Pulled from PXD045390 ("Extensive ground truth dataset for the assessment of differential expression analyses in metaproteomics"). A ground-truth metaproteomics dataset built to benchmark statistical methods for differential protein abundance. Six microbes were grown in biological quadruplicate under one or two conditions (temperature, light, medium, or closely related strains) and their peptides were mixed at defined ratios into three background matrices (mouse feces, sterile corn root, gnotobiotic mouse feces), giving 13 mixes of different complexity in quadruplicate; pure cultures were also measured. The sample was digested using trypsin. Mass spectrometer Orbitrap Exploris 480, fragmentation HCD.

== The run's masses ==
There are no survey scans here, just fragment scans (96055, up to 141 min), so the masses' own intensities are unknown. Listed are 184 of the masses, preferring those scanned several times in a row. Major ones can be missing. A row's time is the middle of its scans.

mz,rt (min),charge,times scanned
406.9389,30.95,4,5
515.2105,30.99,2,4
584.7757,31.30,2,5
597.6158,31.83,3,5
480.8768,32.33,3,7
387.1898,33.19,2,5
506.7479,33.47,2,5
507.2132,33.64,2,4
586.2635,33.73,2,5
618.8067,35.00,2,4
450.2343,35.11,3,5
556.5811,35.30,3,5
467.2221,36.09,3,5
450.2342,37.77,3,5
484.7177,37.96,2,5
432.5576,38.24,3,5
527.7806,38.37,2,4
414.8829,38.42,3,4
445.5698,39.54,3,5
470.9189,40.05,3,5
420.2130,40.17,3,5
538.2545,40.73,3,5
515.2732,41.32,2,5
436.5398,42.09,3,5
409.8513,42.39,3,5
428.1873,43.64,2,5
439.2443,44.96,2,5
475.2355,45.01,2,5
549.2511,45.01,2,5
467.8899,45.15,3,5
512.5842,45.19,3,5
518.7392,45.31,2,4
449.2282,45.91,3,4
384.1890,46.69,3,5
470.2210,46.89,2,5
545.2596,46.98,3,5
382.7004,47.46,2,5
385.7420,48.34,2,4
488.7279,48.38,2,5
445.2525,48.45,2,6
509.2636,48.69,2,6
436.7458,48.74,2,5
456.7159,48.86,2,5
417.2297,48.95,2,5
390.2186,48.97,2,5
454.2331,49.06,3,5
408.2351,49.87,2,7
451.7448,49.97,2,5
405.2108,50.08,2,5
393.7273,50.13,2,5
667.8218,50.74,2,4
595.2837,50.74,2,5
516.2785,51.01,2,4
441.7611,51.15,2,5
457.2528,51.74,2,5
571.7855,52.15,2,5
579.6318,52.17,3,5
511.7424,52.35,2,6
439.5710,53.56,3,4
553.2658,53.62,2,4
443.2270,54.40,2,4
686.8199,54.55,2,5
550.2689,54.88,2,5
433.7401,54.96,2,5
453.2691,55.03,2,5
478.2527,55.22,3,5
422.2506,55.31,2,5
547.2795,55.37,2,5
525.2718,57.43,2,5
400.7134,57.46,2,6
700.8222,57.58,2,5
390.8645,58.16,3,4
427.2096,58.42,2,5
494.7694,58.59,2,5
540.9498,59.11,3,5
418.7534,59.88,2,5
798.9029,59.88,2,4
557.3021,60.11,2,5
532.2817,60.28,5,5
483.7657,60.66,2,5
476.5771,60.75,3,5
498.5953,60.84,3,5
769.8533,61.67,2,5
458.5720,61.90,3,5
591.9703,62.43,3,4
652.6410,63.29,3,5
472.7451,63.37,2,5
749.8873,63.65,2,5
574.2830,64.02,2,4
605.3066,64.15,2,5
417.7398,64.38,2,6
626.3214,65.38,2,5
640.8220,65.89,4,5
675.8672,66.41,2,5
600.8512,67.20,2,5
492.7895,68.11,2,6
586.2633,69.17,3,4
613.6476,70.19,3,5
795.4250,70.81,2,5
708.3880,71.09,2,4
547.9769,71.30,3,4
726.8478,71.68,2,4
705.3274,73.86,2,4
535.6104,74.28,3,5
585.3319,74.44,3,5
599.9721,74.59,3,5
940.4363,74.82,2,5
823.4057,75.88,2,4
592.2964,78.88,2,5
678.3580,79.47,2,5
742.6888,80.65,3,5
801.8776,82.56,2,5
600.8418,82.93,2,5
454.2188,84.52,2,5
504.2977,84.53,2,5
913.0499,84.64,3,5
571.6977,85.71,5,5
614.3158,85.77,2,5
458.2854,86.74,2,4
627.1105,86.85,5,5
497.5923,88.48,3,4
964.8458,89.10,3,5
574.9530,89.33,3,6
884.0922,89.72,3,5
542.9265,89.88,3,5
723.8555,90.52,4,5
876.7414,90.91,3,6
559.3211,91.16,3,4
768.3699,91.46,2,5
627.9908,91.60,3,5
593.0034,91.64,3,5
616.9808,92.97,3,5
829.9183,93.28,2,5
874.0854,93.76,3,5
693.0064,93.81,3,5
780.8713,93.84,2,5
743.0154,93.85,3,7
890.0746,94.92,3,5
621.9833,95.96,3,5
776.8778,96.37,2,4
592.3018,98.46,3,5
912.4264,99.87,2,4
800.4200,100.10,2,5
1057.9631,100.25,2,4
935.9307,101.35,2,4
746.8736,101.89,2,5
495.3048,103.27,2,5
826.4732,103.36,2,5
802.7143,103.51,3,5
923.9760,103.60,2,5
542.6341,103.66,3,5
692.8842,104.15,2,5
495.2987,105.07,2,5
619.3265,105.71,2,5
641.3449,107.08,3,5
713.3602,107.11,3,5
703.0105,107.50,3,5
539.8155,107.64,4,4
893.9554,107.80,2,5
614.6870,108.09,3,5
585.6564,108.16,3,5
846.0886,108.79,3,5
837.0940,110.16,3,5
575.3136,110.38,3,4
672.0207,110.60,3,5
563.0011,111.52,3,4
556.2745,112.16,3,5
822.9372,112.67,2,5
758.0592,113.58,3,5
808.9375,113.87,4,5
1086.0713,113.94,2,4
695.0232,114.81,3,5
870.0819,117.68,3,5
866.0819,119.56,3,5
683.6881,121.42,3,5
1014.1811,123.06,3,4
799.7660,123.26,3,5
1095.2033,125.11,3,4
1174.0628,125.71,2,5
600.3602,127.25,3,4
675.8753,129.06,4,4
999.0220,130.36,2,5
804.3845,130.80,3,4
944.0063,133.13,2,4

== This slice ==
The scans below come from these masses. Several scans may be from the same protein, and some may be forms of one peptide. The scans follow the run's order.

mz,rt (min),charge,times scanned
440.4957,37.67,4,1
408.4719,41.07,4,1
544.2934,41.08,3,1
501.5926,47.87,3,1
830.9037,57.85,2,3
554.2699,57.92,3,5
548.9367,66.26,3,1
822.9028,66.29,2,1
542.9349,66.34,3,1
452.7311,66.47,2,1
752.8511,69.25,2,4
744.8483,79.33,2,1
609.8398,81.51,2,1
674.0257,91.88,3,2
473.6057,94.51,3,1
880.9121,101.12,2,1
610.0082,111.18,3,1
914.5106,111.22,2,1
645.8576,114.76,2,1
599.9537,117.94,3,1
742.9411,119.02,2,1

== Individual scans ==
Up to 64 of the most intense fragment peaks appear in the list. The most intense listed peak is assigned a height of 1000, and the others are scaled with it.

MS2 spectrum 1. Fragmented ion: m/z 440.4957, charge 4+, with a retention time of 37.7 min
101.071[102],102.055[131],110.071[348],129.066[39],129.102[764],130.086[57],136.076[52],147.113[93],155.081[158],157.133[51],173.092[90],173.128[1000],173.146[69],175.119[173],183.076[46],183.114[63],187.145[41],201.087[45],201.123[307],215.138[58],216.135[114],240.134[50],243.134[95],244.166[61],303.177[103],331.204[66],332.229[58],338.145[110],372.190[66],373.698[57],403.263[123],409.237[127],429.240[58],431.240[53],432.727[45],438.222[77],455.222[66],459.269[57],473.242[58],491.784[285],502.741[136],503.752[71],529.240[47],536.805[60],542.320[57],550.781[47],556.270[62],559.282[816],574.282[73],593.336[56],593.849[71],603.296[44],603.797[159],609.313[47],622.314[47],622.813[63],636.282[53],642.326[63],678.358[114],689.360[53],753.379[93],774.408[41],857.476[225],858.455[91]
Peptide call: KAGDTTISKPEDIAGKK [secure, 99%]
Source protein: Substrate-binding component of ABC transporter (pRL100360, Q1M7E6, Rhizobium johnstonii)
Peak assignments: 102.06 [Imm-E], 129.10 [y1-H2O], 130.09 [y1-NH3], 147.11 [y1], 183.11 [b2-NH3], 240.13 [b3-NH3], 332.23 [y3], 372.19 [b4], 403.26 [y4], 429.24 [y8 2+], 455.22 [b5-H2O], 473.24 [b5], 536.81 [y10 2+], 556.27 [b6-H2O], 574.28 [b6], 593.34 [y11 2+], 622.31 [b12 2+], 622.81 [b12 2+ 13C], 774.41 [b8], 857.48 [y8]

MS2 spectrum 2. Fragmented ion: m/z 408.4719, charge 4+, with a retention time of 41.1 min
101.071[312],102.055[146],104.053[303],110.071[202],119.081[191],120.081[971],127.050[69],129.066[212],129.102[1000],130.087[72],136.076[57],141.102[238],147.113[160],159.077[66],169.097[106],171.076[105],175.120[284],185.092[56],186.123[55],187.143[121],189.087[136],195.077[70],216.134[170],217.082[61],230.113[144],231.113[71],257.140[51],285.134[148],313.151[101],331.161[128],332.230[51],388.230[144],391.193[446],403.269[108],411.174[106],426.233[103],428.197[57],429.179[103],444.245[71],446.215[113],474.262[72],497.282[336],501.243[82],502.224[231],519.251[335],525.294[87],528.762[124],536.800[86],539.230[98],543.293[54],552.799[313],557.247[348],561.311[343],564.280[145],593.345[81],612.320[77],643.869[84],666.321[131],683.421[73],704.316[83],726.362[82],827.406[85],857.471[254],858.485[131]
Compared with scan 1, this peptide measures about 128.10 Da lighter. Shared peaks include that scan's y1, y3, y4, y8, y10 2+ and y11 2+.
Peptide call: AGDTTISKPEDIAGKK [probable, 90%]
Source protein: Substrate-binding component of ABC transporter (pRL100360, Q1M7E6, Rhizobium johnstonii)
Peak assignments: 101.07 [a2], 102.06 [Imm-E], 129.07 [b2], 129.10 [y1-H2O], 130.09 [y1-NH3], 147.11 [y1], 332.23 [y3], 403.27 [y4], 536.80 [y10 2+], 593.35 [y11 2+], 643.87 [y12 2+], 857.47 [y8]
Probably co-isolated: HFGSQFQSER [z=3] - 175.12 [y1], 285.13 [b2], 391.19 [y3], 519.25 [y4], 557.25 [b5], 666.32 [y5], 704.32 [b6]

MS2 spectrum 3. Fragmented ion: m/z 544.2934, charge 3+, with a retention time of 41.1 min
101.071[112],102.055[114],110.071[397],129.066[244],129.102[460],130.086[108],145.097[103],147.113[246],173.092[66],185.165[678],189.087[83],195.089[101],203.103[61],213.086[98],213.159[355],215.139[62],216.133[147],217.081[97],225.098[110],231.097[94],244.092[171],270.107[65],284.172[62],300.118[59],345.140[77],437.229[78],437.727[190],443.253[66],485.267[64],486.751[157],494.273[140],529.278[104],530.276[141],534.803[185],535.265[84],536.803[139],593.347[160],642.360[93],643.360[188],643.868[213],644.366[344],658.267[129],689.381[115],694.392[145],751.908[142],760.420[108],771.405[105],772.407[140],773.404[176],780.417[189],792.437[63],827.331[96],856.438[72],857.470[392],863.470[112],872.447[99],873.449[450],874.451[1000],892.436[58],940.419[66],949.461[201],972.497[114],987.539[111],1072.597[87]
Same neutral mass as scan 2, in a different charge state and at about the same time. Recurring here: that scan's b2, y1, y8, y10 2+, y11 2+ and y12 2+.
Peptide call: AGDTTISKPEDIAGKK [secure, 99%]
Source protein: Substrate-binding component of ABC transporter (pRL100360, Q1M7E6, Rhizobium johnstonii)
Peak assignments: 101.07 [a2], 102.06 [Imm-E], 129.07 [b2], 129.10 [y1-H2O], 130.09 [y1-NH3], 147.11 [y1], 244.09 [b3], 345.14 [b4], 536.80 [y10 2+], 593.35 [y11 2+], 643.87 [y12 2+], 694.39 [y13 2+], 751.91 [y14 2+], 760.42 [y7], 771.41 [y15-H2O 2+], 780.42 [y15 2+], 857.47 [y8], 1072.60 [y10]

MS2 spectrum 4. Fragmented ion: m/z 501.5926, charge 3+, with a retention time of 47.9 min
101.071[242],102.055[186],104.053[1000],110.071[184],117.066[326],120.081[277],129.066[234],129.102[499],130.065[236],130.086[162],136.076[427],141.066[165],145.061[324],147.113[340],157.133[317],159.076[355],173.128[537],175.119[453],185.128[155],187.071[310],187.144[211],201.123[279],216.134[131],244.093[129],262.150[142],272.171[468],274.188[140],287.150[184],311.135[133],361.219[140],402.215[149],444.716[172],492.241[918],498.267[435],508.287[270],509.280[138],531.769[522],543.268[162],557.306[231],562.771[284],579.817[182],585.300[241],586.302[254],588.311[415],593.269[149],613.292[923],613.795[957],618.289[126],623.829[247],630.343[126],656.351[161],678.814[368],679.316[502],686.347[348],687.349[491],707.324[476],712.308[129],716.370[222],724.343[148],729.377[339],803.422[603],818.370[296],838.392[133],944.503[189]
Against scan 3, this peptide measures about 128.10 Da lighter. The peaks in common include that scan's b2, b3 and y1. Moved by the same mass, divided by the ion's charge: that scan's y8 to 729.38 (y7 here), y10 to 944.50 (y9 here), y12 2+ to 579.82 (y11 2+ here), y13 2+ to 630.34 (y12 2+ here), y15 2+ to 716.37 (y14 2+ here).
Peptide call: AGDTTISKPEDIAGK [secure, 99%]
Source protein: Substrate-binding component of ABC transporter (pRL100360, Q1M7E6, Rhizobium johnstonii)
Peak assignments: 101.07 [a2], 102.06 [Imm-E], 129.07 [b2], 129.10 [y1-H2O], 130.09 [y1-NH3], 147.11 [y1], 244.09 [b3], 492.24 [b10-NH3 2+], 579.82 [y11 2+], 630.34 [y12 2+], 716.37 [y14 2+], 729.38 [y7], 944.50 [y9]

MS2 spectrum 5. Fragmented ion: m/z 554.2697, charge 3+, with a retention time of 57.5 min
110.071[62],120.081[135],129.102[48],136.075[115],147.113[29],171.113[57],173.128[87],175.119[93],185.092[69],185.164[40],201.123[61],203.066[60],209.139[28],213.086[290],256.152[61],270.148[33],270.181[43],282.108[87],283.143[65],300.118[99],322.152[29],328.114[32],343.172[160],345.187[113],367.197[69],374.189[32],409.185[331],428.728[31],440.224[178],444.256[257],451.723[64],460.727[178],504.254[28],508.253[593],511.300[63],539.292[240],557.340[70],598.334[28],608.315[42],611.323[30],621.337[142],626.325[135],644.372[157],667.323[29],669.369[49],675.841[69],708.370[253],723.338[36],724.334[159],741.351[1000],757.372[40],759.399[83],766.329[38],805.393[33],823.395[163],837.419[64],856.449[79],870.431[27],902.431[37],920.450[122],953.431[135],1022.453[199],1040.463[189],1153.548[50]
Peptide call: RGEPVSDPDSIVSM(ox)R [secure, 99%]
Source protein: Peptidyl-prolyl cis-trans isomerase (RL2405, Q1MGM4, Rhizobium johnstonii)
Peak assignments: 173.13 [int(SI-CO)], 175.12 [y1], 185.09 [int(DP-CO)], 201.12 [int(SI)], 203.07 [int(SD)], 213.09 [int(DP)], 270.15 [b5 2+], 282.11 [int(SDP-H2O)], 300.12 [int(SDP)], 322.15 [y2], 328.11 [int(DPD)], 343.17 [b3], 345.19 [y3-CH4SO], 409.19 [y3], 428.73 [y8-CH4SO 2+], 440.22 [b4], 444.26 [y4-CH4SO], 451.72 [y8-H2O 2+], 460.73 [y8 2+], 508.25 [y4], 511.30 [a5], 539.29 [b5], 557.34 [y5-CH4SO], 598.33 [a6], 608.32 [b6-H2O], 621.34 [y5], 626.33 [b6], 644.37 [y6-CH4SO], 708.37 [y6], 723.34 [b7-H2O], 724.33 [y13 2+], 741.35 [b7], 759.40 [y7-CH4SO], 805.39 [y7-H2O], 823.40 [y7], 856.45 [y8-CH4SO], 902.43 [y8-H2O], 920.45 [y8], 953.43 [b9], 1022.45 [b10-H2O], 1040.46 [b10], 1153.55 [b11]

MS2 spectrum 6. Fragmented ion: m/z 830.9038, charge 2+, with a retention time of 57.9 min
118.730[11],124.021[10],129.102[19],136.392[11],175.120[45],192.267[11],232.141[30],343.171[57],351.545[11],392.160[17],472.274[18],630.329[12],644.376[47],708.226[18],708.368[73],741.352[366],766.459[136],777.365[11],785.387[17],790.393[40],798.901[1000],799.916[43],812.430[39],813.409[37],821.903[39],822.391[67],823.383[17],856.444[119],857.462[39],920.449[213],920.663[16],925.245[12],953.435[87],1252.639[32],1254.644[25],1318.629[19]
Same neutral mass as scan 5, at another charge and at about the same time. Shared peaks include scan 5's b3, b7, b9, y1, y6, y7 and y8.
Peptide call: RGEPVSDPDSIVSM(ox)R [probable, 90%]
Source protein: Peptidyl-prolyl cis-trans isomerase (RL2405, Q1MGM4, Rhizobium johnstonii)
Peak assignments: 175.12 [y1], 343.17 [b3], 392.16 [y3-NH3], 644.38 [y6-CH4SO], 708.37 [y6], 741.35 [b7], 798.90 [p-CH4SO 2+], 821.90 [p-H2O 2+], 822.39 [p-NH3 2+], 823.38 [y7], 920.45 [y8], 953.44 [b9], 1318.63 [y12]

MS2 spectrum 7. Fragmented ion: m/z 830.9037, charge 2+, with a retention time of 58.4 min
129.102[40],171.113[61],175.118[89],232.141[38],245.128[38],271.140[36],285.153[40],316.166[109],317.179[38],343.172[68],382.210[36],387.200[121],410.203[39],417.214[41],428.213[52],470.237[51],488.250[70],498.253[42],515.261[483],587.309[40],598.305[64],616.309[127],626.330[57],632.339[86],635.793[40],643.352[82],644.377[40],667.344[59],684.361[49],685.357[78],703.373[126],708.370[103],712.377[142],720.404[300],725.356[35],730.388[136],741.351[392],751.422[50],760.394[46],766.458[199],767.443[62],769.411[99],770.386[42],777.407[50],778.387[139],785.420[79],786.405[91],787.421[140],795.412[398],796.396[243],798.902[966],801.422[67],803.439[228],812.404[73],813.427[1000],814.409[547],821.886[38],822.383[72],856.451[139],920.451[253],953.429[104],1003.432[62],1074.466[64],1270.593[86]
Same precursor as scan 6. Shared peaks include that scan's b3, b7, b9, y1, y6 and y8.
Peptide call: RGEPVSDPDSIVSM(ox)R [probable, 90%]
Source protein: Peptidyl-prolyl cis-trans isomerase (RL2405, Q1MGM4, Rhizobium johnstonii)
Peak assignments: 175.12 [y1], 343.17 [b3], 626.33 [b6], 708.37 [y6], 741.35 [b7], 798.90 [p-CH4SO 2+], 822.38 [p-NH3 2+], 856.45 [y8-CH4SO], 920.45 [y8], 953.43 [b9]

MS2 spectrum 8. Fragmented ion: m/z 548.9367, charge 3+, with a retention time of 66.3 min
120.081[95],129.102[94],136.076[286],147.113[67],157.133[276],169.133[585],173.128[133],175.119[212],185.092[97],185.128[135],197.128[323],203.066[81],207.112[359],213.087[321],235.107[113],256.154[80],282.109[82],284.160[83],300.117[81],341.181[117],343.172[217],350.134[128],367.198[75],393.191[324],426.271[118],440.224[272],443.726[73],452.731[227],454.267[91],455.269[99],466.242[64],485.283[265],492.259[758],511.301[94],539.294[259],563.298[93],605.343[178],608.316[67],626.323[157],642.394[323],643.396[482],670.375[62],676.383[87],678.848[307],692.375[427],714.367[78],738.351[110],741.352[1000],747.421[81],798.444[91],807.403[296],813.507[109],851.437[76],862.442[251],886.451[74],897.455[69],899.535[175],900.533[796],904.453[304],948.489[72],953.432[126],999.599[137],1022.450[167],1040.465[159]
Against scan 5, this peptide measures about 16.00 Da lighter. Shared peaks include scan 5's b3, b4, b5, b6, b7, b9, b10 and y1. Moved by the same mass: that scan's y3 to 393.19, y4 to 492.26, y5 to 605.34, y6 to 692.38, y7 to 807.40.
Peptide call: RGEPVSDPDSIVSMR [secure, 99%]
Source protein: Peptidyl-prolyl cis-trans isomerase (RL2405, Q1MGM4, Rhizobium johnstonii)
Peak assignments: 169.13 [int(PV-CO)], 175.12 [y1], 185.09 [int(DP-CO)], 197.13 [int(PV)], 203.07 [int(SD)], 213.09 [int(DP)], 282.11 [int(SDP-H2O)], 284.16 [int(PVS)], 300.12 [int(SDP)], 343.17 [b3], 393.19 [y3], 440.22 [b4], 443.73 [y8-H2O 2+], 452.73 [y8 2+], 492.26 [y4], 511.30 [a5], 539.29 [b5], 605.34 [y5], 608.32 [b6-H2O], 626.32 [b6], 692.38 [y6], 741.35 [b7], 807.40 [y7], 886.45 [y8-H2O], 904.45 [y8], 953.43 [b9], 1022.45 [b10-H2O], 1040.47 [b10]

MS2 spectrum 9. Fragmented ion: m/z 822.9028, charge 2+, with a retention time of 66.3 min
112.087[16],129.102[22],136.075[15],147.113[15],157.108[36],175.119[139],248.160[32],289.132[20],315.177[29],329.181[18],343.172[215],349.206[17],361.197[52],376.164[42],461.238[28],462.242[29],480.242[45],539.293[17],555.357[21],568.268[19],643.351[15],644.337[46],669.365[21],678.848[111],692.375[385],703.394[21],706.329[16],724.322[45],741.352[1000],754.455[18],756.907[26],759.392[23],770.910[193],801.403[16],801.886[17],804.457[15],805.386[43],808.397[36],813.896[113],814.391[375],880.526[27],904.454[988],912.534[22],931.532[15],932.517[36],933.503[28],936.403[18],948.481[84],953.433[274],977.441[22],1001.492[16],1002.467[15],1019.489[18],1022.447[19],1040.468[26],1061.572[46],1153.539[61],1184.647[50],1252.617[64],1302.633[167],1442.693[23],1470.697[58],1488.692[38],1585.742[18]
The same neutral mass as scan 8, in a different charge state and at about the same time. Recurring here: that scan's b3, b5, b7, b9, b10, y1, y6 and y8.
Peptide call: RGEPVSDPDSIVSMR [secure, 99%]
Source protein: Peptidyl-prolyl cis-trans isomerase (RL2405, Q1MGM4, Rhizobium johnstonii)
Peak assignments: 112.09 [Imm-R-NH3], 157.11 [y1-H2O], 175.12 [y1], 289.13 [y2-NH3], 315.18 [a3], 343.17 [b3], 376.16 [y3-NH3], 539.29 [b5], 568.27 [b11-H2O 2+], 692.38 [y6], 724.32 [b7-NH3], 741.35 [b7], 813.90 [p-H2O 2+], 814.39 [p-NH3 2+], 904.45 [y8], 936.40 [b9-NH3], 953.43 [b9], 1019.49 [y9], 1022.45 [b10-H2O], 1040.47 [b10], 1153.54 [b11], 1252.62 [b12], 1302.63 [y12], 1442.69 [a14], 1470.70 [b14], 1488.69 [y14]

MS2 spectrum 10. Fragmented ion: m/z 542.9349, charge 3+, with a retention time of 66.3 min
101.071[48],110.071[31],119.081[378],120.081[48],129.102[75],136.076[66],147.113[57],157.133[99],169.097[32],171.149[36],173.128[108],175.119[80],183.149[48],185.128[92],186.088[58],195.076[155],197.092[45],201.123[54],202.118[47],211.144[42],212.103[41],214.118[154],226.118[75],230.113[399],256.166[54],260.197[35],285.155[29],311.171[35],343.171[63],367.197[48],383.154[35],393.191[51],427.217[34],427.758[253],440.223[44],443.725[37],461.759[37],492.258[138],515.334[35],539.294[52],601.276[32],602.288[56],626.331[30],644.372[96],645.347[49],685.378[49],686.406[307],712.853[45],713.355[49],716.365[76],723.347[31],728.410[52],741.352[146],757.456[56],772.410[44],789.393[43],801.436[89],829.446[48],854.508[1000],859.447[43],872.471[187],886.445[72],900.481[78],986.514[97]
Peptide call: RGEPVSDPD(-h2o)SIVSMR [outside chance, 25%]; alternatively RGEPVSDPDS(-h2o)IVSMR [outside chance, 15%]
The site of the modification is ambiguous.
Source protein: Peptidyl-prolyl cis-trans isomerase (RL2405, Q1MGM4, Rhizobium johnstonii), if the peptide is right
Peak assignments (best match): 175.12 [y1], 212.10 [b4-NH3 2+], 343.17 [b3], 393.19 [y3], 440.22 [b4], 443.73 [y8 2+], 492.26 [y4], 539.29 [b5], 626.33 [b6], 713.36 [a7], 723.35 [b7-H2O], 741.35 [b7], 789.39 [y7], 886.45 [y8]

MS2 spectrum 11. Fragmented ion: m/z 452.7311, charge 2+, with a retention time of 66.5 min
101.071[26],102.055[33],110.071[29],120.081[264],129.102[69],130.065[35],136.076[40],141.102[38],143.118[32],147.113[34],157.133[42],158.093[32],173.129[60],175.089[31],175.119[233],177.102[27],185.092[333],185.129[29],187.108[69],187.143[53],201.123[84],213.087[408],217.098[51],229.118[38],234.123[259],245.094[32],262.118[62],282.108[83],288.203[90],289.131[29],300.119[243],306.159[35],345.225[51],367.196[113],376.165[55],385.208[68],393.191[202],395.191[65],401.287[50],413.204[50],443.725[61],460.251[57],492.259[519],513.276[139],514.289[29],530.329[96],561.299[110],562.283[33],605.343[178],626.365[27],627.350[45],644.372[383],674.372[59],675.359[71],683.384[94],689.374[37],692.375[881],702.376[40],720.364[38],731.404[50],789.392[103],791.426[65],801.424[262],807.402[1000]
Against scan 8, this peptide measures about 740.34 Da lighter. Recurring here: scan 8's y1, y3, y4, y5, y6 and y7. Moved by the same mass: scan 8's b9 to 213.09 (b2 here), b10 to 300.12 (b3 here).
Peptide call: PDSIVSMR [secure, 99%]
Source protein: Peptidyl-prolyl cis-trans isomerase (RL2405, Q1MGM4, Rhizobium johnstonii)
Peak assignments: 158.09 [y1-NH3], 173.13 [int(SI-CO)], 175.12 [y1], 185.09 [a2], 187.11 [int(VS)], 201.12 [int(SI)], 213.09 [b2], 282.11 [b3-H2O], 289.13 [y2-NH3], 300.12 [b3], 306.16 [y2], 376.17 [y3-NH3], 385.21 [a4], 393.19 [y3], 395.19 [b4-H2O], 413.20 [b4], 443.73 [p-H2O 2+], 492.26 [y4], 605.34 [y5], 692.38 [y6], 789.39 [y7-H2O], 807.40 [y7]

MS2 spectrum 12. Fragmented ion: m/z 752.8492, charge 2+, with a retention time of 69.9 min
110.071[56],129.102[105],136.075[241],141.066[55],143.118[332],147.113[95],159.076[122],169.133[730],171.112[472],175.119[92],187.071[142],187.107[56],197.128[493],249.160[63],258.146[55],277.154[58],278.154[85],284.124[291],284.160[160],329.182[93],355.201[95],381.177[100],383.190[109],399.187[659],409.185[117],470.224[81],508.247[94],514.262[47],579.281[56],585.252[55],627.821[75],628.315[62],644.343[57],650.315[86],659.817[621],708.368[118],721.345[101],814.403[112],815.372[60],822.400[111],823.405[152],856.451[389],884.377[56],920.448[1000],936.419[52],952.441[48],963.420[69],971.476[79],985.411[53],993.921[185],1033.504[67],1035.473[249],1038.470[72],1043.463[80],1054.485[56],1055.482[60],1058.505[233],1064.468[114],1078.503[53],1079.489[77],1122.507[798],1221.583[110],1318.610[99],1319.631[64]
Compared with scan 5, this peptide measures about 156.10 Da lighter. Recurring here: that scan's y1, y3, y6, y7 and y8. Shifted by that mass: scan 5's b3 to 187.07 (b2 here), b4 to 284.12 (b3 here), b5 to 383.19 (b4 here), b6 to 470.22 (b5 here), b7 to 585.25 (b6 here).
Peptide call: GEPVSDPDSIVSM(ox)R [secure, 99%]
Source protein: Peptidyl-prolyl cis-trans isomerase (RL2405, Q1MGM4, Rhizobium johnstonii)
Peak assignments: 159.08 [a2], 169.13 [int(PV-CO)], 175.12 [y1], 187.07 [b2], 187.11 [int(VS)], 197.13 [int(PV)], 284.12 [b3], 284.16 [int(PVS)], 383.19 [b4], 399.19 [int(PVSD)], 409.19 [y3], 470.22 [b5], 585.25 [b6], 627.82 [y12-CH4SO 2+], 659.82 [y12 2+], 708.37 [y6], 823.41 [y7], 856.45 [y8-CH4SO], 920.45 [y8], 971.48 [y9-CH4SO], 1035.47 [y9], 1058.51 [y10-CH4SO], 1078.50 [b11-H2O], 1122.51 [y10], 1221.58 [y11]

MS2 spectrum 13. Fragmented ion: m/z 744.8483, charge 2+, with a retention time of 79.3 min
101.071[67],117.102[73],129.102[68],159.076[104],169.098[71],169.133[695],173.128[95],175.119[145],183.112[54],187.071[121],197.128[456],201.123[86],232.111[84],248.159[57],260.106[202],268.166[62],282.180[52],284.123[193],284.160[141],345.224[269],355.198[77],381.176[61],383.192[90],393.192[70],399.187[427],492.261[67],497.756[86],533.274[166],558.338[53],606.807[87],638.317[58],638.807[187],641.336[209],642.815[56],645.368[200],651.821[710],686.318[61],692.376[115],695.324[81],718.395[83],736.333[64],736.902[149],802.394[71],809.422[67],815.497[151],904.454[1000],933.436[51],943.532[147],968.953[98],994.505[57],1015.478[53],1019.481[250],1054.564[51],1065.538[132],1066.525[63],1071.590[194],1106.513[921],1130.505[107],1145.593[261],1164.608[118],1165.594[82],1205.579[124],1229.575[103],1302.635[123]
Relative to scan 12, the neutral mass is about 16.00 Da lighter. Recurring here: that scan's b2, b3, b4 and y1. Moved by the same mass: scan 12's y3 to 393.19, y6 to 692.38, y8 to 904.45, y9 to 1019.48, y10 to 1106.51.
Peptide call: GEPVSDPDSIVSMR [probable, 90%]
Source protein: Peptidyl-prolyl cis-trans isomerase (RL2405, Q1MGM4, Rhizobium johnstonii)
Peak assignments: 159.08 [a2], 175.12 [y1], 187.07 [b2], 284.12 [b3], 284.16 [int(PVS)], 355.20 [a4], 383.19 [b4], 393.19 [y3], 399.19 [int(PVSD)], 492.26 [y4], 642.82 [y12-H2O 2+], 651.82 [y12 2+], 692.38 [y6], 736.33 [p-NH3 2+], 904.45 [y8], 1019.48 [y9], 1106.51 [y10], 1205.58 [y11], 1302.64 [y12]
Probably co-isolated: VC(cam)VDTVESGFM(ox)TK [z=2] - 248.16 [y2], 260.11 [b2], 686.32 [y6], 1015.48 [y9], 1130.51 [y10], 1229.58 [y11]

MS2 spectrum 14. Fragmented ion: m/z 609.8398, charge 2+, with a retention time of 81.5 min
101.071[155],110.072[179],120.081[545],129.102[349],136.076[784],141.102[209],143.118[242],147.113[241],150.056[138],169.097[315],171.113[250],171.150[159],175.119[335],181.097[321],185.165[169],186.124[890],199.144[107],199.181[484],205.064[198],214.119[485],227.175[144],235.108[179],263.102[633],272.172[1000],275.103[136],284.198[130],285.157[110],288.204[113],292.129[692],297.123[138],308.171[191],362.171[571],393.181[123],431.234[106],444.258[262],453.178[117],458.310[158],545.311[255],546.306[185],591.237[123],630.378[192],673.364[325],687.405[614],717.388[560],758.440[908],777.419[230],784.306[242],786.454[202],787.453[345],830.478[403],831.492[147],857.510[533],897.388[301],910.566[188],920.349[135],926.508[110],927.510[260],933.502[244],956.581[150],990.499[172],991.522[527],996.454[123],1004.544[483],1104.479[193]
Peptide call: FDVVAGPATITK [secure, 99%]
Source protein: Substrate-binding component of ABC transporter (pRL100360, Q1M7E6, Rhizobium johnstonii)
Peak assignments: 120.08 [Imm-F], 129.10 [y1-H2O], 147.11 [y1], 235.11 [a2], 263.10 [b2], 362.17 [b3], 630.38 [y6], 687.41 [y7], 758.44 [y8], 857.51 [y9], 956.58 [y10]
Probably co-isolated: LLGM(ox)IQTPATR [z=2] - 175.12 [y1], 227.18 [b2], 284.20 [b3], 431.23 [b4], 444.26 [y4], 673.36 [y6], 990.50 [y9]

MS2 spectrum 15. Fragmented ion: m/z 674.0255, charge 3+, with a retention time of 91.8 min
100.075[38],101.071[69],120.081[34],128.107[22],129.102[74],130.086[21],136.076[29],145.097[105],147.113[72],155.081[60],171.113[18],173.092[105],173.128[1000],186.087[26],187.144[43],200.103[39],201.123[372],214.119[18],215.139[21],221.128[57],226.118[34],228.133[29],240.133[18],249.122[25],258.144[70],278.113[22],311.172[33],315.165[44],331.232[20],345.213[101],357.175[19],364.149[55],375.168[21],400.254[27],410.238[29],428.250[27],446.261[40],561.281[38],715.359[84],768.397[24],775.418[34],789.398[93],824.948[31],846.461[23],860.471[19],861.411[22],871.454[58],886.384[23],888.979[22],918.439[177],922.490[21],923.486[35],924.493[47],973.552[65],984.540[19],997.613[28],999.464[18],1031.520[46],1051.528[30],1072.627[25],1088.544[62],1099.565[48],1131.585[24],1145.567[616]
Peptide call: ATAQLDQLKEFSETLPTK [probable, 90%]; alternatively ATAQLDQLKEFSELTPTK [outside chance, 10%]
These differ by one swap of neighbours.
Source protein: Substrate-binding component of ABC transporter (pRL100360, Q1M7E6, Rhizobium johnstonii)
Peak assignments (best match): 101.07 [Imm-Q], 120.08 [Imm-F], 129.10 [y1-H2O], 130.09 [y1-NH3], 145.10 [a2], 147.11 [y1], 155.08 [b2-H2O], 173.09 [b2], 226.12 [b3-H2O], 345.21 [y3], 768.40 [y13 2+], 775.42 [y7], 824.95 [y14 2+], 888.98 [y15 2+], 922.49 [y8], 924.49 [y16 2+], 1051.53 [y9]
Probably co-isolated: TVGGLEDLDDAIK [z=2] - 201.12 [b2], 258.14 [b3], 315.17 [b4], 331.23 [y3], 428.25 [b5], 446.26 [y4], 789.40 [y7], 918.44 [y8], 1031.52 [y9], 1088.54 [y10], 1145.57 [y11]

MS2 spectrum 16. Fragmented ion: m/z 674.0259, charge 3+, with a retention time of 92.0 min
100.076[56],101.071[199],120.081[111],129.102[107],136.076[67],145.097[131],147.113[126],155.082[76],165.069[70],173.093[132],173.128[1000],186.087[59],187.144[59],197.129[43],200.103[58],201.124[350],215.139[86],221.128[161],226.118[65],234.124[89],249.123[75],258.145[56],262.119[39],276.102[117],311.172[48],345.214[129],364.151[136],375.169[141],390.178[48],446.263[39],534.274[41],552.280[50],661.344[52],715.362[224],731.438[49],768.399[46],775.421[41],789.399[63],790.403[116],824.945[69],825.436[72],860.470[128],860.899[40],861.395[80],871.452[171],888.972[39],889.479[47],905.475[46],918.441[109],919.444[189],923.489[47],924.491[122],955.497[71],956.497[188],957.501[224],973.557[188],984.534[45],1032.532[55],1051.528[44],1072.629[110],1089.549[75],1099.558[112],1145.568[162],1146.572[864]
The same precursor as scan 15 and at about the same time. Shared peaks include scan 15's y1, y3, y7, y9, y13 2+, y14 2+, y15 2+ and y16 2+.
Peptide call: ATAQLDQLKEFSETLPTK [probable, 90%]
Source protein: Substrate-binding component of ABC transporter (pRL100360, Q1M7E6, Rhizobium johnstonii)
Peak assignments: 101.07 [Imm-Q], 120.08 [Imm-F], 129.10 [y1-H2O], 145.10 [a2], 147.11 [y1], 155.08 [b2-H2O], 173.09 [b2], 226.12 [b3-H2O], 345.21 [y3], 768.40 [y13 2+], 775.42 [y7], 824.95 [y14 2+], 888.97 [y15 2+], 889.48 [y15 2+ 13C], 924.49 [y16 2+], 1051.53 [y9]
Probably co-isolated: TVGGLEDLDDAIK [z=2] - 201.12 [b2], 258.15 [b3], 446.26 [y4], 789.40 [y7], 918.44 [y8], 1145.57 [y11]

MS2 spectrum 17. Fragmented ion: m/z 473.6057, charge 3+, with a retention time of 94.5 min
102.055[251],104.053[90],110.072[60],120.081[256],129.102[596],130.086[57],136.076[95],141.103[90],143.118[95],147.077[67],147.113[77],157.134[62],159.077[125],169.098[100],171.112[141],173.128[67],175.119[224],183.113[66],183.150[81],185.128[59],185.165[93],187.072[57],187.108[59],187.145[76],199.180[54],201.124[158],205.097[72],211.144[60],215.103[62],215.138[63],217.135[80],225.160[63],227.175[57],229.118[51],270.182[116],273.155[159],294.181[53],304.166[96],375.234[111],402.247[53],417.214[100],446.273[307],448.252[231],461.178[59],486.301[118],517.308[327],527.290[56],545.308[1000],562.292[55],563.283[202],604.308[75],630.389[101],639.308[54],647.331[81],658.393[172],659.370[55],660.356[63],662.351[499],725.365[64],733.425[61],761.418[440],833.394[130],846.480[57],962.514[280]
Peptide call: KGTFEVVLPPFGK [secure, 99%]
Source protein: Substrate-binding component of ABC transporter (pRL100360, Q1M7E6, Rhizobium johnstonii)
Peak assignments: 102.06 [Imm-E], 120.08 [Imm-F], 129.10 [y1-H2O], 130.09 [y1-NH3], 147.11 [y1], 169.10 [b2-NH3], 187.11 [y2-NH3], 273.16 [y5 2+], 417.21 [b4-NH3], 448.25 [y4], 545.31 [y5], 563.28 [b5], 658.39 [y6], 662.35 [b6], 733.43 [a7], 761.42 [b7]

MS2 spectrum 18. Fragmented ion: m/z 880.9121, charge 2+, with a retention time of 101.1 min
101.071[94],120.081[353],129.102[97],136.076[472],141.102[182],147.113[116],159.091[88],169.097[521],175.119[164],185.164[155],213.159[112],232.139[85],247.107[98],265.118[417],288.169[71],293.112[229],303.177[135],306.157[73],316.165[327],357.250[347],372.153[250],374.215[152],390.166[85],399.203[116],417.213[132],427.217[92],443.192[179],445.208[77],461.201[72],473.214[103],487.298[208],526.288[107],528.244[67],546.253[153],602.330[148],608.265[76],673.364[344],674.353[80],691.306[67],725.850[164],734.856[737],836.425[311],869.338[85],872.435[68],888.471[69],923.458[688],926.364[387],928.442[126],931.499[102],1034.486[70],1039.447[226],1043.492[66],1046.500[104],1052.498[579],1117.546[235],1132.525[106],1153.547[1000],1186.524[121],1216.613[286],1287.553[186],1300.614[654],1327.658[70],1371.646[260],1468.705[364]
Peptide call: EYPAFTESYADLAAGR [secure, 99%]
Source protein: Substrate-binding component of ABC transporter (pRL100360, Q1M7E6, Rhizobium johnstonii)
Peak assignments: 120.08 [Imm-F], 136.08 [Imm-Y], 141.10 [int(PA-CO)], 169.10 [int(PA)], 175.12 [y1], 232.14 [y2], 265.12 [a2], 293.11 [b2], 303.18 [y3], 316.17 [int(PAF)], 372.15 [b3-H2O], 374.22 [y4], 390.17 [b3], 417.21 [int(PAFT)], 443.19 [b4-H2O], 461.20 [b4], 487.30 [y5], 546.25 [int(PAFTE)], 602.33 [y6], 608.27 [b5], 673.36 [y7], 691.31 [b6-H2O], 725.85 [y14-H2O 2+], 734.86 [y14 2+], 836.43 [y8], 923.46 [y9], 1034.49 [y10-H2O], 1052.50 [y10], 1153.55 [y11], 1300.61 [y12], 1371.65 [y13], 1468.71 [y14]

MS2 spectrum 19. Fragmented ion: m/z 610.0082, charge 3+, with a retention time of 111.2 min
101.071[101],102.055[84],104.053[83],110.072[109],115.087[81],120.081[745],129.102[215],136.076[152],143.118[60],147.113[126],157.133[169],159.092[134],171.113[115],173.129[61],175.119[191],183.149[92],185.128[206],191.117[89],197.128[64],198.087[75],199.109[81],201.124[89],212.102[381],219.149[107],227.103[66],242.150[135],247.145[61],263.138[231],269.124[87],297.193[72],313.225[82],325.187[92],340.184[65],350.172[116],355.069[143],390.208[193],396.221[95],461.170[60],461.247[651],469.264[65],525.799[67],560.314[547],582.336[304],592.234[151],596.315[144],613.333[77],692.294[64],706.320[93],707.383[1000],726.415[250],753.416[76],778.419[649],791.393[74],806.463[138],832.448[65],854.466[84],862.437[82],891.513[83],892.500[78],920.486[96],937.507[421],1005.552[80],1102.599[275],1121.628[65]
Peptide call: IAGVANSLPNIAFVASQR [secure, 99%]
Source protein: Substrate-binding component of ABC transporter (pRL100360, Q1M7E6, Rhizobium johnstonii)
Peak assignments: 101.07 [Imm-Q], 120.08 [Imm-F], 143.12 [int(VA-CO)], 157.13 [a2], 171.11 [int(VA)], 173.13 [int(SL-CO)], 175.12 [y1], 185.13 [b2], 201.12 [int(SL)], 212.10 [int(PN)], 219.15 [int(FV-CO)], 242.15 [b3], 247.15 [int(FV)], 325.19 [int(LPN)], 390.21 [y3], 396.22 [int(PNIA)], 461.25 [y4], 560.31 [y5], 613.33 [b7], 707.38 [y6], 726.42 [b8], 778.42 [y7], 891.51 [y8], 920.49 [b10-NH3], 937.51 [b10], 1005.55 [y9], 1102.60 [y10], 1121.63 [b12]

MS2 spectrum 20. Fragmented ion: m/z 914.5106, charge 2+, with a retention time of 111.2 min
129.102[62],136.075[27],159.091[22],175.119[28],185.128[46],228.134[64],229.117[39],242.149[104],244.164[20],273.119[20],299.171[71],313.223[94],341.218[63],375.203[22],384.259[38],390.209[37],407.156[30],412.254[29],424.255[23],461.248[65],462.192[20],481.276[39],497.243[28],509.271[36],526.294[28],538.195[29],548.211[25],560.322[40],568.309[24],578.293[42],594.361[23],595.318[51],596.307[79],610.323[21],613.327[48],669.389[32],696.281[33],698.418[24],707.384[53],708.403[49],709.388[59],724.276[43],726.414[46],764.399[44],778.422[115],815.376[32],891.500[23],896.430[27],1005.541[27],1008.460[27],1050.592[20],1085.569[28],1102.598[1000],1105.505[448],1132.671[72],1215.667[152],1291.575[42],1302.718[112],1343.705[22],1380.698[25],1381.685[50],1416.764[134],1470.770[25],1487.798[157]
Same neutral mass as scan 19, in a different charge state and at about the same time. The peaks in common include scan 19's y3, y4, y5, y6, y7, y8, y9 and y10.
Peptide call: IAGVANSLPNIAFVASQR [secure, 99%]
Source protein: Substrate-binding component of ABC transporter (pRL100360, Q1M7E6, Rhizobium johnstonii)
Peak assignments: 175.12 [y1], 185.13 [b2], 228.13 [int(NI)], 242.15 [b3], 273.12 [int(ANS)], 299.17 [int(NIA)], 313.22 [a4], 341.22 [b4], 384.26 [a5], 390.21 [y3], 412.25 [b5], 461.25 [y4], 509.27 [b6-NH3], 526.29 [b6], 560.32 [y5], 595.32 [b7-H2O], 596.31 [b7-NH3], 613.33 [b7], 698.42 [a8], 707.38 [y6], 708.40 [b8-H2O], 709.39 [b8-NH3], 726.41 [b8], 778.42 [y7], 891.50 [y8], 1005.54 [y9], 1050.59 [b11], 1085.57 [y10-NH3], 1102.60 [y10], 1215.67 [y11], 1302.72 [y12], 1416.76 [y13], 1470.77 [y14-NH3], 1487.80 [y14]
Probably co-isolated: AGYDMWPGPYGEWGSR [z=2] - 407.16 [b4], 538.20 [b5], 724.28 [b6], 1105.51 [y10]

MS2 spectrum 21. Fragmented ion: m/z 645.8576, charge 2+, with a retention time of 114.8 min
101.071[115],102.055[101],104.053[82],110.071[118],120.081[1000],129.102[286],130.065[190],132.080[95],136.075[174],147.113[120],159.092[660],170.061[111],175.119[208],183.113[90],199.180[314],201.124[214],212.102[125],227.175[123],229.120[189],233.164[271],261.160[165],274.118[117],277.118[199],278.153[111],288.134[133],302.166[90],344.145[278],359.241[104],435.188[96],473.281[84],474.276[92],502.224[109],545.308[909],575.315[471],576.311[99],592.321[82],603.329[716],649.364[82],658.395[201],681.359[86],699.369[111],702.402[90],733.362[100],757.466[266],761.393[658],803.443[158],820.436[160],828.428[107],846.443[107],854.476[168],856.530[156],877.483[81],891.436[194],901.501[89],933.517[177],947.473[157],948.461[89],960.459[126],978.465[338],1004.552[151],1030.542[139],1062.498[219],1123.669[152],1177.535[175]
Relative to scan 17, the neutral mass is about 128.09 Da lighter. Shared peaks include scan 17's y1, y5 and y6. Shifted by that mass: scan 17's b5 to 435.19 (b4 here).
Peptide call: GTFEVVLPPFGK [probable, 90%]
Source protein: Substrate-binding component of ABC transporter (pRL100360, Q1M7E6, Rhizobium johnstonii)
Peak assignments: 102.06 [Imm-E], 120.08 [Imm-F], 129.10 [y1-H2O], 147.11 [y1], 278.15 [a3], 288.13 [b3-H2O], 435.19 [b4], 545.31 [y5], 658.40 [y6], 757.47 [y7], 856.53 [y8]
Probably co-isolated: LDDWWTDIAR [z=2] - 175.12 [y1], 229.12 [b2], 344.15 [b3], 359.24 [y3], 575.32 [y5], 761.39 [y6], 947.47 [y7], 1062.50 [y8], 1177.54 [y9]

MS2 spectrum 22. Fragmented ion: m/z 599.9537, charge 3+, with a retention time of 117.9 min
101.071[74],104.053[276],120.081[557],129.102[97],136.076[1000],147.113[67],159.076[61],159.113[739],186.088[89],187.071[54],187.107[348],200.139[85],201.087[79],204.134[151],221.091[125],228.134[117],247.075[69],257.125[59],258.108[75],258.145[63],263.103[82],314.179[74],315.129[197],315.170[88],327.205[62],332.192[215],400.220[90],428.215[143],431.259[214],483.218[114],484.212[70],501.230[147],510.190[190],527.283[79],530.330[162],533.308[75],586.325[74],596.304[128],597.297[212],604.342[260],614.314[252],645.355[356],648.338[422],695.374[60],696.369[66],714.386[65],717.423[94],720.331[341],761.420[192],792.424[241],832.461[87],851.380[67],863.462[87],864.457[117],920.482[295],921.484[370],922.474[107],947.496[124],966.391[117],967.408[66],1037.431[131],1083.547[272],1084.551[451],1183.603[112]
Peptide call: DADHAPLMDAIDAAMLK [secure, 99%]
Source protein: Substrate-binding component of ABC transporter (pRL100360, Q1M7E6, Rhizobium johnstonii)
Peak assignments: 104.05 [Imm-M], 129.10 [y1-H2O], 147.11 [y1], 159.08 [a2], 187.07 [b2], 258.11 [int(DAA)], 510.19 [b5], 533.31 [y5], 596.30 [y11 2+], 648.34 [y6], 720.33 [b7], 761.42 [y7], 832.46 [y8], 851.38 [b8], 947.50 [y9], 966.39 [b9], 1037.43 [b10]
Probably co-isolated: SVAENIVYGAFDVVQGK [z=3] - 187.11 [b2], 204.13 [y2], 258.15 [b3], 332.19 [y3], 431.26 [y4], 501.23 [b5], 530.33 [y5], 614.31 [b6], 645.36 [y6], 792.42 [y7], 863.46 [y8], 920.48 [y9], 1083.55 [y10]

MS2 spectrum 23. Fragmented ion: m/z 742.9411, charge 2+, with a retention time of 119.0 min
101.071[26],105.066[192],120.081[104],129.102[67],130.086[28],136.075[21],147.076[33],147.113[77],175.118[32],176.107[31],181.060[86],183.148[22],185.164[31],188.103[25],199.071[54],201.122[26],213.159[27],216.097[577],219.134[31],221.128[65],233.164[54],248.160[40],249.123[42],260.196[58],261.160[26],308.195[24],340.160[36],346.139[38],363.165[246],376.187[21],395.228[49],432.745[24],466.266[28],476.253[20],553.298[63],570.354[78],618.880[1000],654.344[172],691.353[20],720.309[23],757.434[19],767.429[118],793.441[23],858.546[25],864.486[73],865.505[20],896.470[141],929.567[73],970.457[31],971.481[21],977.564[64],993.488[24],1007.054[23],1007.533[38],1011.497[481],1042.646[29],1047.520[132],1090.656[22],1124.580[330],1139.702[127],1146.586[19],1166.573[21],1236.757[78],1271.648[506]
Peptide call: FTPPIAEATIAILK [favoured, 65%]; alternatively FTPPLAEATIAILK [outside chance, 30%]
Leucine and isoleucine cannot be told apart here.
Source protein: Substrate-binding component of ABC transporter (pRL100360, Q1M7E6, Rhizobium johnstonii)
Peak assignments (best match): 120.08 [Imm-F], 129.10 [y1-H2O], 130.09 [y1-NH3], 147.11 [y1], 221.13 [a2], 249.12 [b2], 260.20 [y2], 308.20 [int(PPI)], 570.35 [y11 2+], 618.88 [y12 2+], 929.57 [y9], 1042.65 [y10], 1139.70 [y11], 1236.76 [y12]
Probably co-isolated: SQFLDEITSAFTK [z=2] - 216.10 [b2], 248.16 [y2], 363.17 [b3], 395.23 [y3], 466.27 [y4], 476.25 [b4], 553.30 [y5], 654.34 [y6], 767.43 [y7], 896.47 [y8], 1011.50 [y9], 1124.58 [y10], 1271.65 [y11]

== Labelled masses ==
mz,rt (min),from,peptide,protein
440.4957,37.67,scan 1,KAGDTTISKPEDIAGKK,Substrate-binding component of ABC transporter (Q1M7E6)
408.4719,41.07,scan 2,AGDTTISKPEDIAGKK,Substrate-binding component of ABC transporter (Q1M7E6)
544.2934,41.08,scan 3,AGDTTISKPEDIAGKK,Substrate-binding component of ABC transporter (Q1M7E6)
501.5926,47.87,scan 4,AGDTTISKPEDIAGK,Substrate-binding component of ABC transporter (Q1M7E6)
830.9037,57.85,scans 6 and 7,RGEPVSDPDSIVSM(ox)R,Peptidyl-prolyl cis-trans isomerase (Q1MGM4)
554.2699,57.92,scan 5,RGEPVSDPDSIVSM(ox)R,Peptidyl-prolyl cis-trans isomerase (Q1MGM4)
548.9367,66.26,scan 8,RGEPVSDPDSIVSMR,Peptidyl-prolyl cis-trans isomerase (Q1MGM4)
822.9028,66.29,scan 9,RGEPVSDPDSIVSMR,Peptidyl-prolyl cis-trans isomerase (Q1MGM4)
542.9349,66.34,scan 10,RGEPVSDPD(-h2o)SIVSMR (only a guess),"Peptidyl-prolyl cis-trans isomerase (Q1MGM4), if the peptide is right"
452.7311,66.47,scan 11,PDSIVSMR,Peptidyl-prolyl cis-trans isomerase (Q1MGM4)
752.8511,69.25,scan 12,GEPVSDPDSIVSM(ox)R,Peptidyl-prolyl cis-trans isomerase (Q1MGM4)
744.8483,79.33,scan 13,GEPVSDPDSIVSMR,Peptidyl-prolyl cis-trans isomerase (Q1MGM4)
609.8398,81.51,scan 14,FDVVAGPATITK,Substrate-binding component of ABC transporter (Q1M7E6)
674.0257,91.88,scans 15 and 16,ATAQLDQLKEFSETLPTK,Substrate-binding component of ABC transporter (Q1M7E6)
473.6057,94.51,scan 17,KGTFEVVLPPFGK,Substrate-binding component of ABC transporter (Q1M7E6)
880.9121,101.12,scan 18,EYPAFTESYADLAAGR,Substrate-binding component of ABC transporter (Q1M7E6)
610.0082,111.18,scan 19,IAGVANSLPNIAFVASQR,Substrate-binding component of ABC transporter (Q1M7E6)
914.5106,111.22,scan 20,IAGVANSLPNIAFVASQR,Substrate-binding component of ABC transporter (Q1M7E6)
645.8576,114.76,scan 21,GTFEVVLPPFGK,Substrate-binding component of ABC transporter (Q1M7E6)
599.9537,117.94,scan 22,DADHAPLMDAIDAAMLK,Substrate-binding component of ABC transporter (Q1M7E6)
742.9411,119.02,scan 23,FTPPIAEATIAILK (I or L uncertain),Substrate-binding component of ABC transporter (Q1M7E6)

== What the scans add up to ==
- Scans 1, 2, 3, 4, 14, 15, 16, 17, 18, 19, 20, 21, 22 and 23: 11 peptides of Substrate-binding component of ABC transporter (pRL100360, Q1M7E6, Rhizobium johnstonii). These scans cover residues 95-106, 114-144, 150-167, 172-218 and 229-245 of its 275 residues.
- Scans 5, 6, 7, 8, 9, 11, 12 and 13: 3 peptides of Peptidyl-prolyl cis-trans isomerase (RL2405, Q1MGM4, Rhizobium johnstonii). These scans cover residues 150-164 of its 169 residues. Scan 10 may belong here too.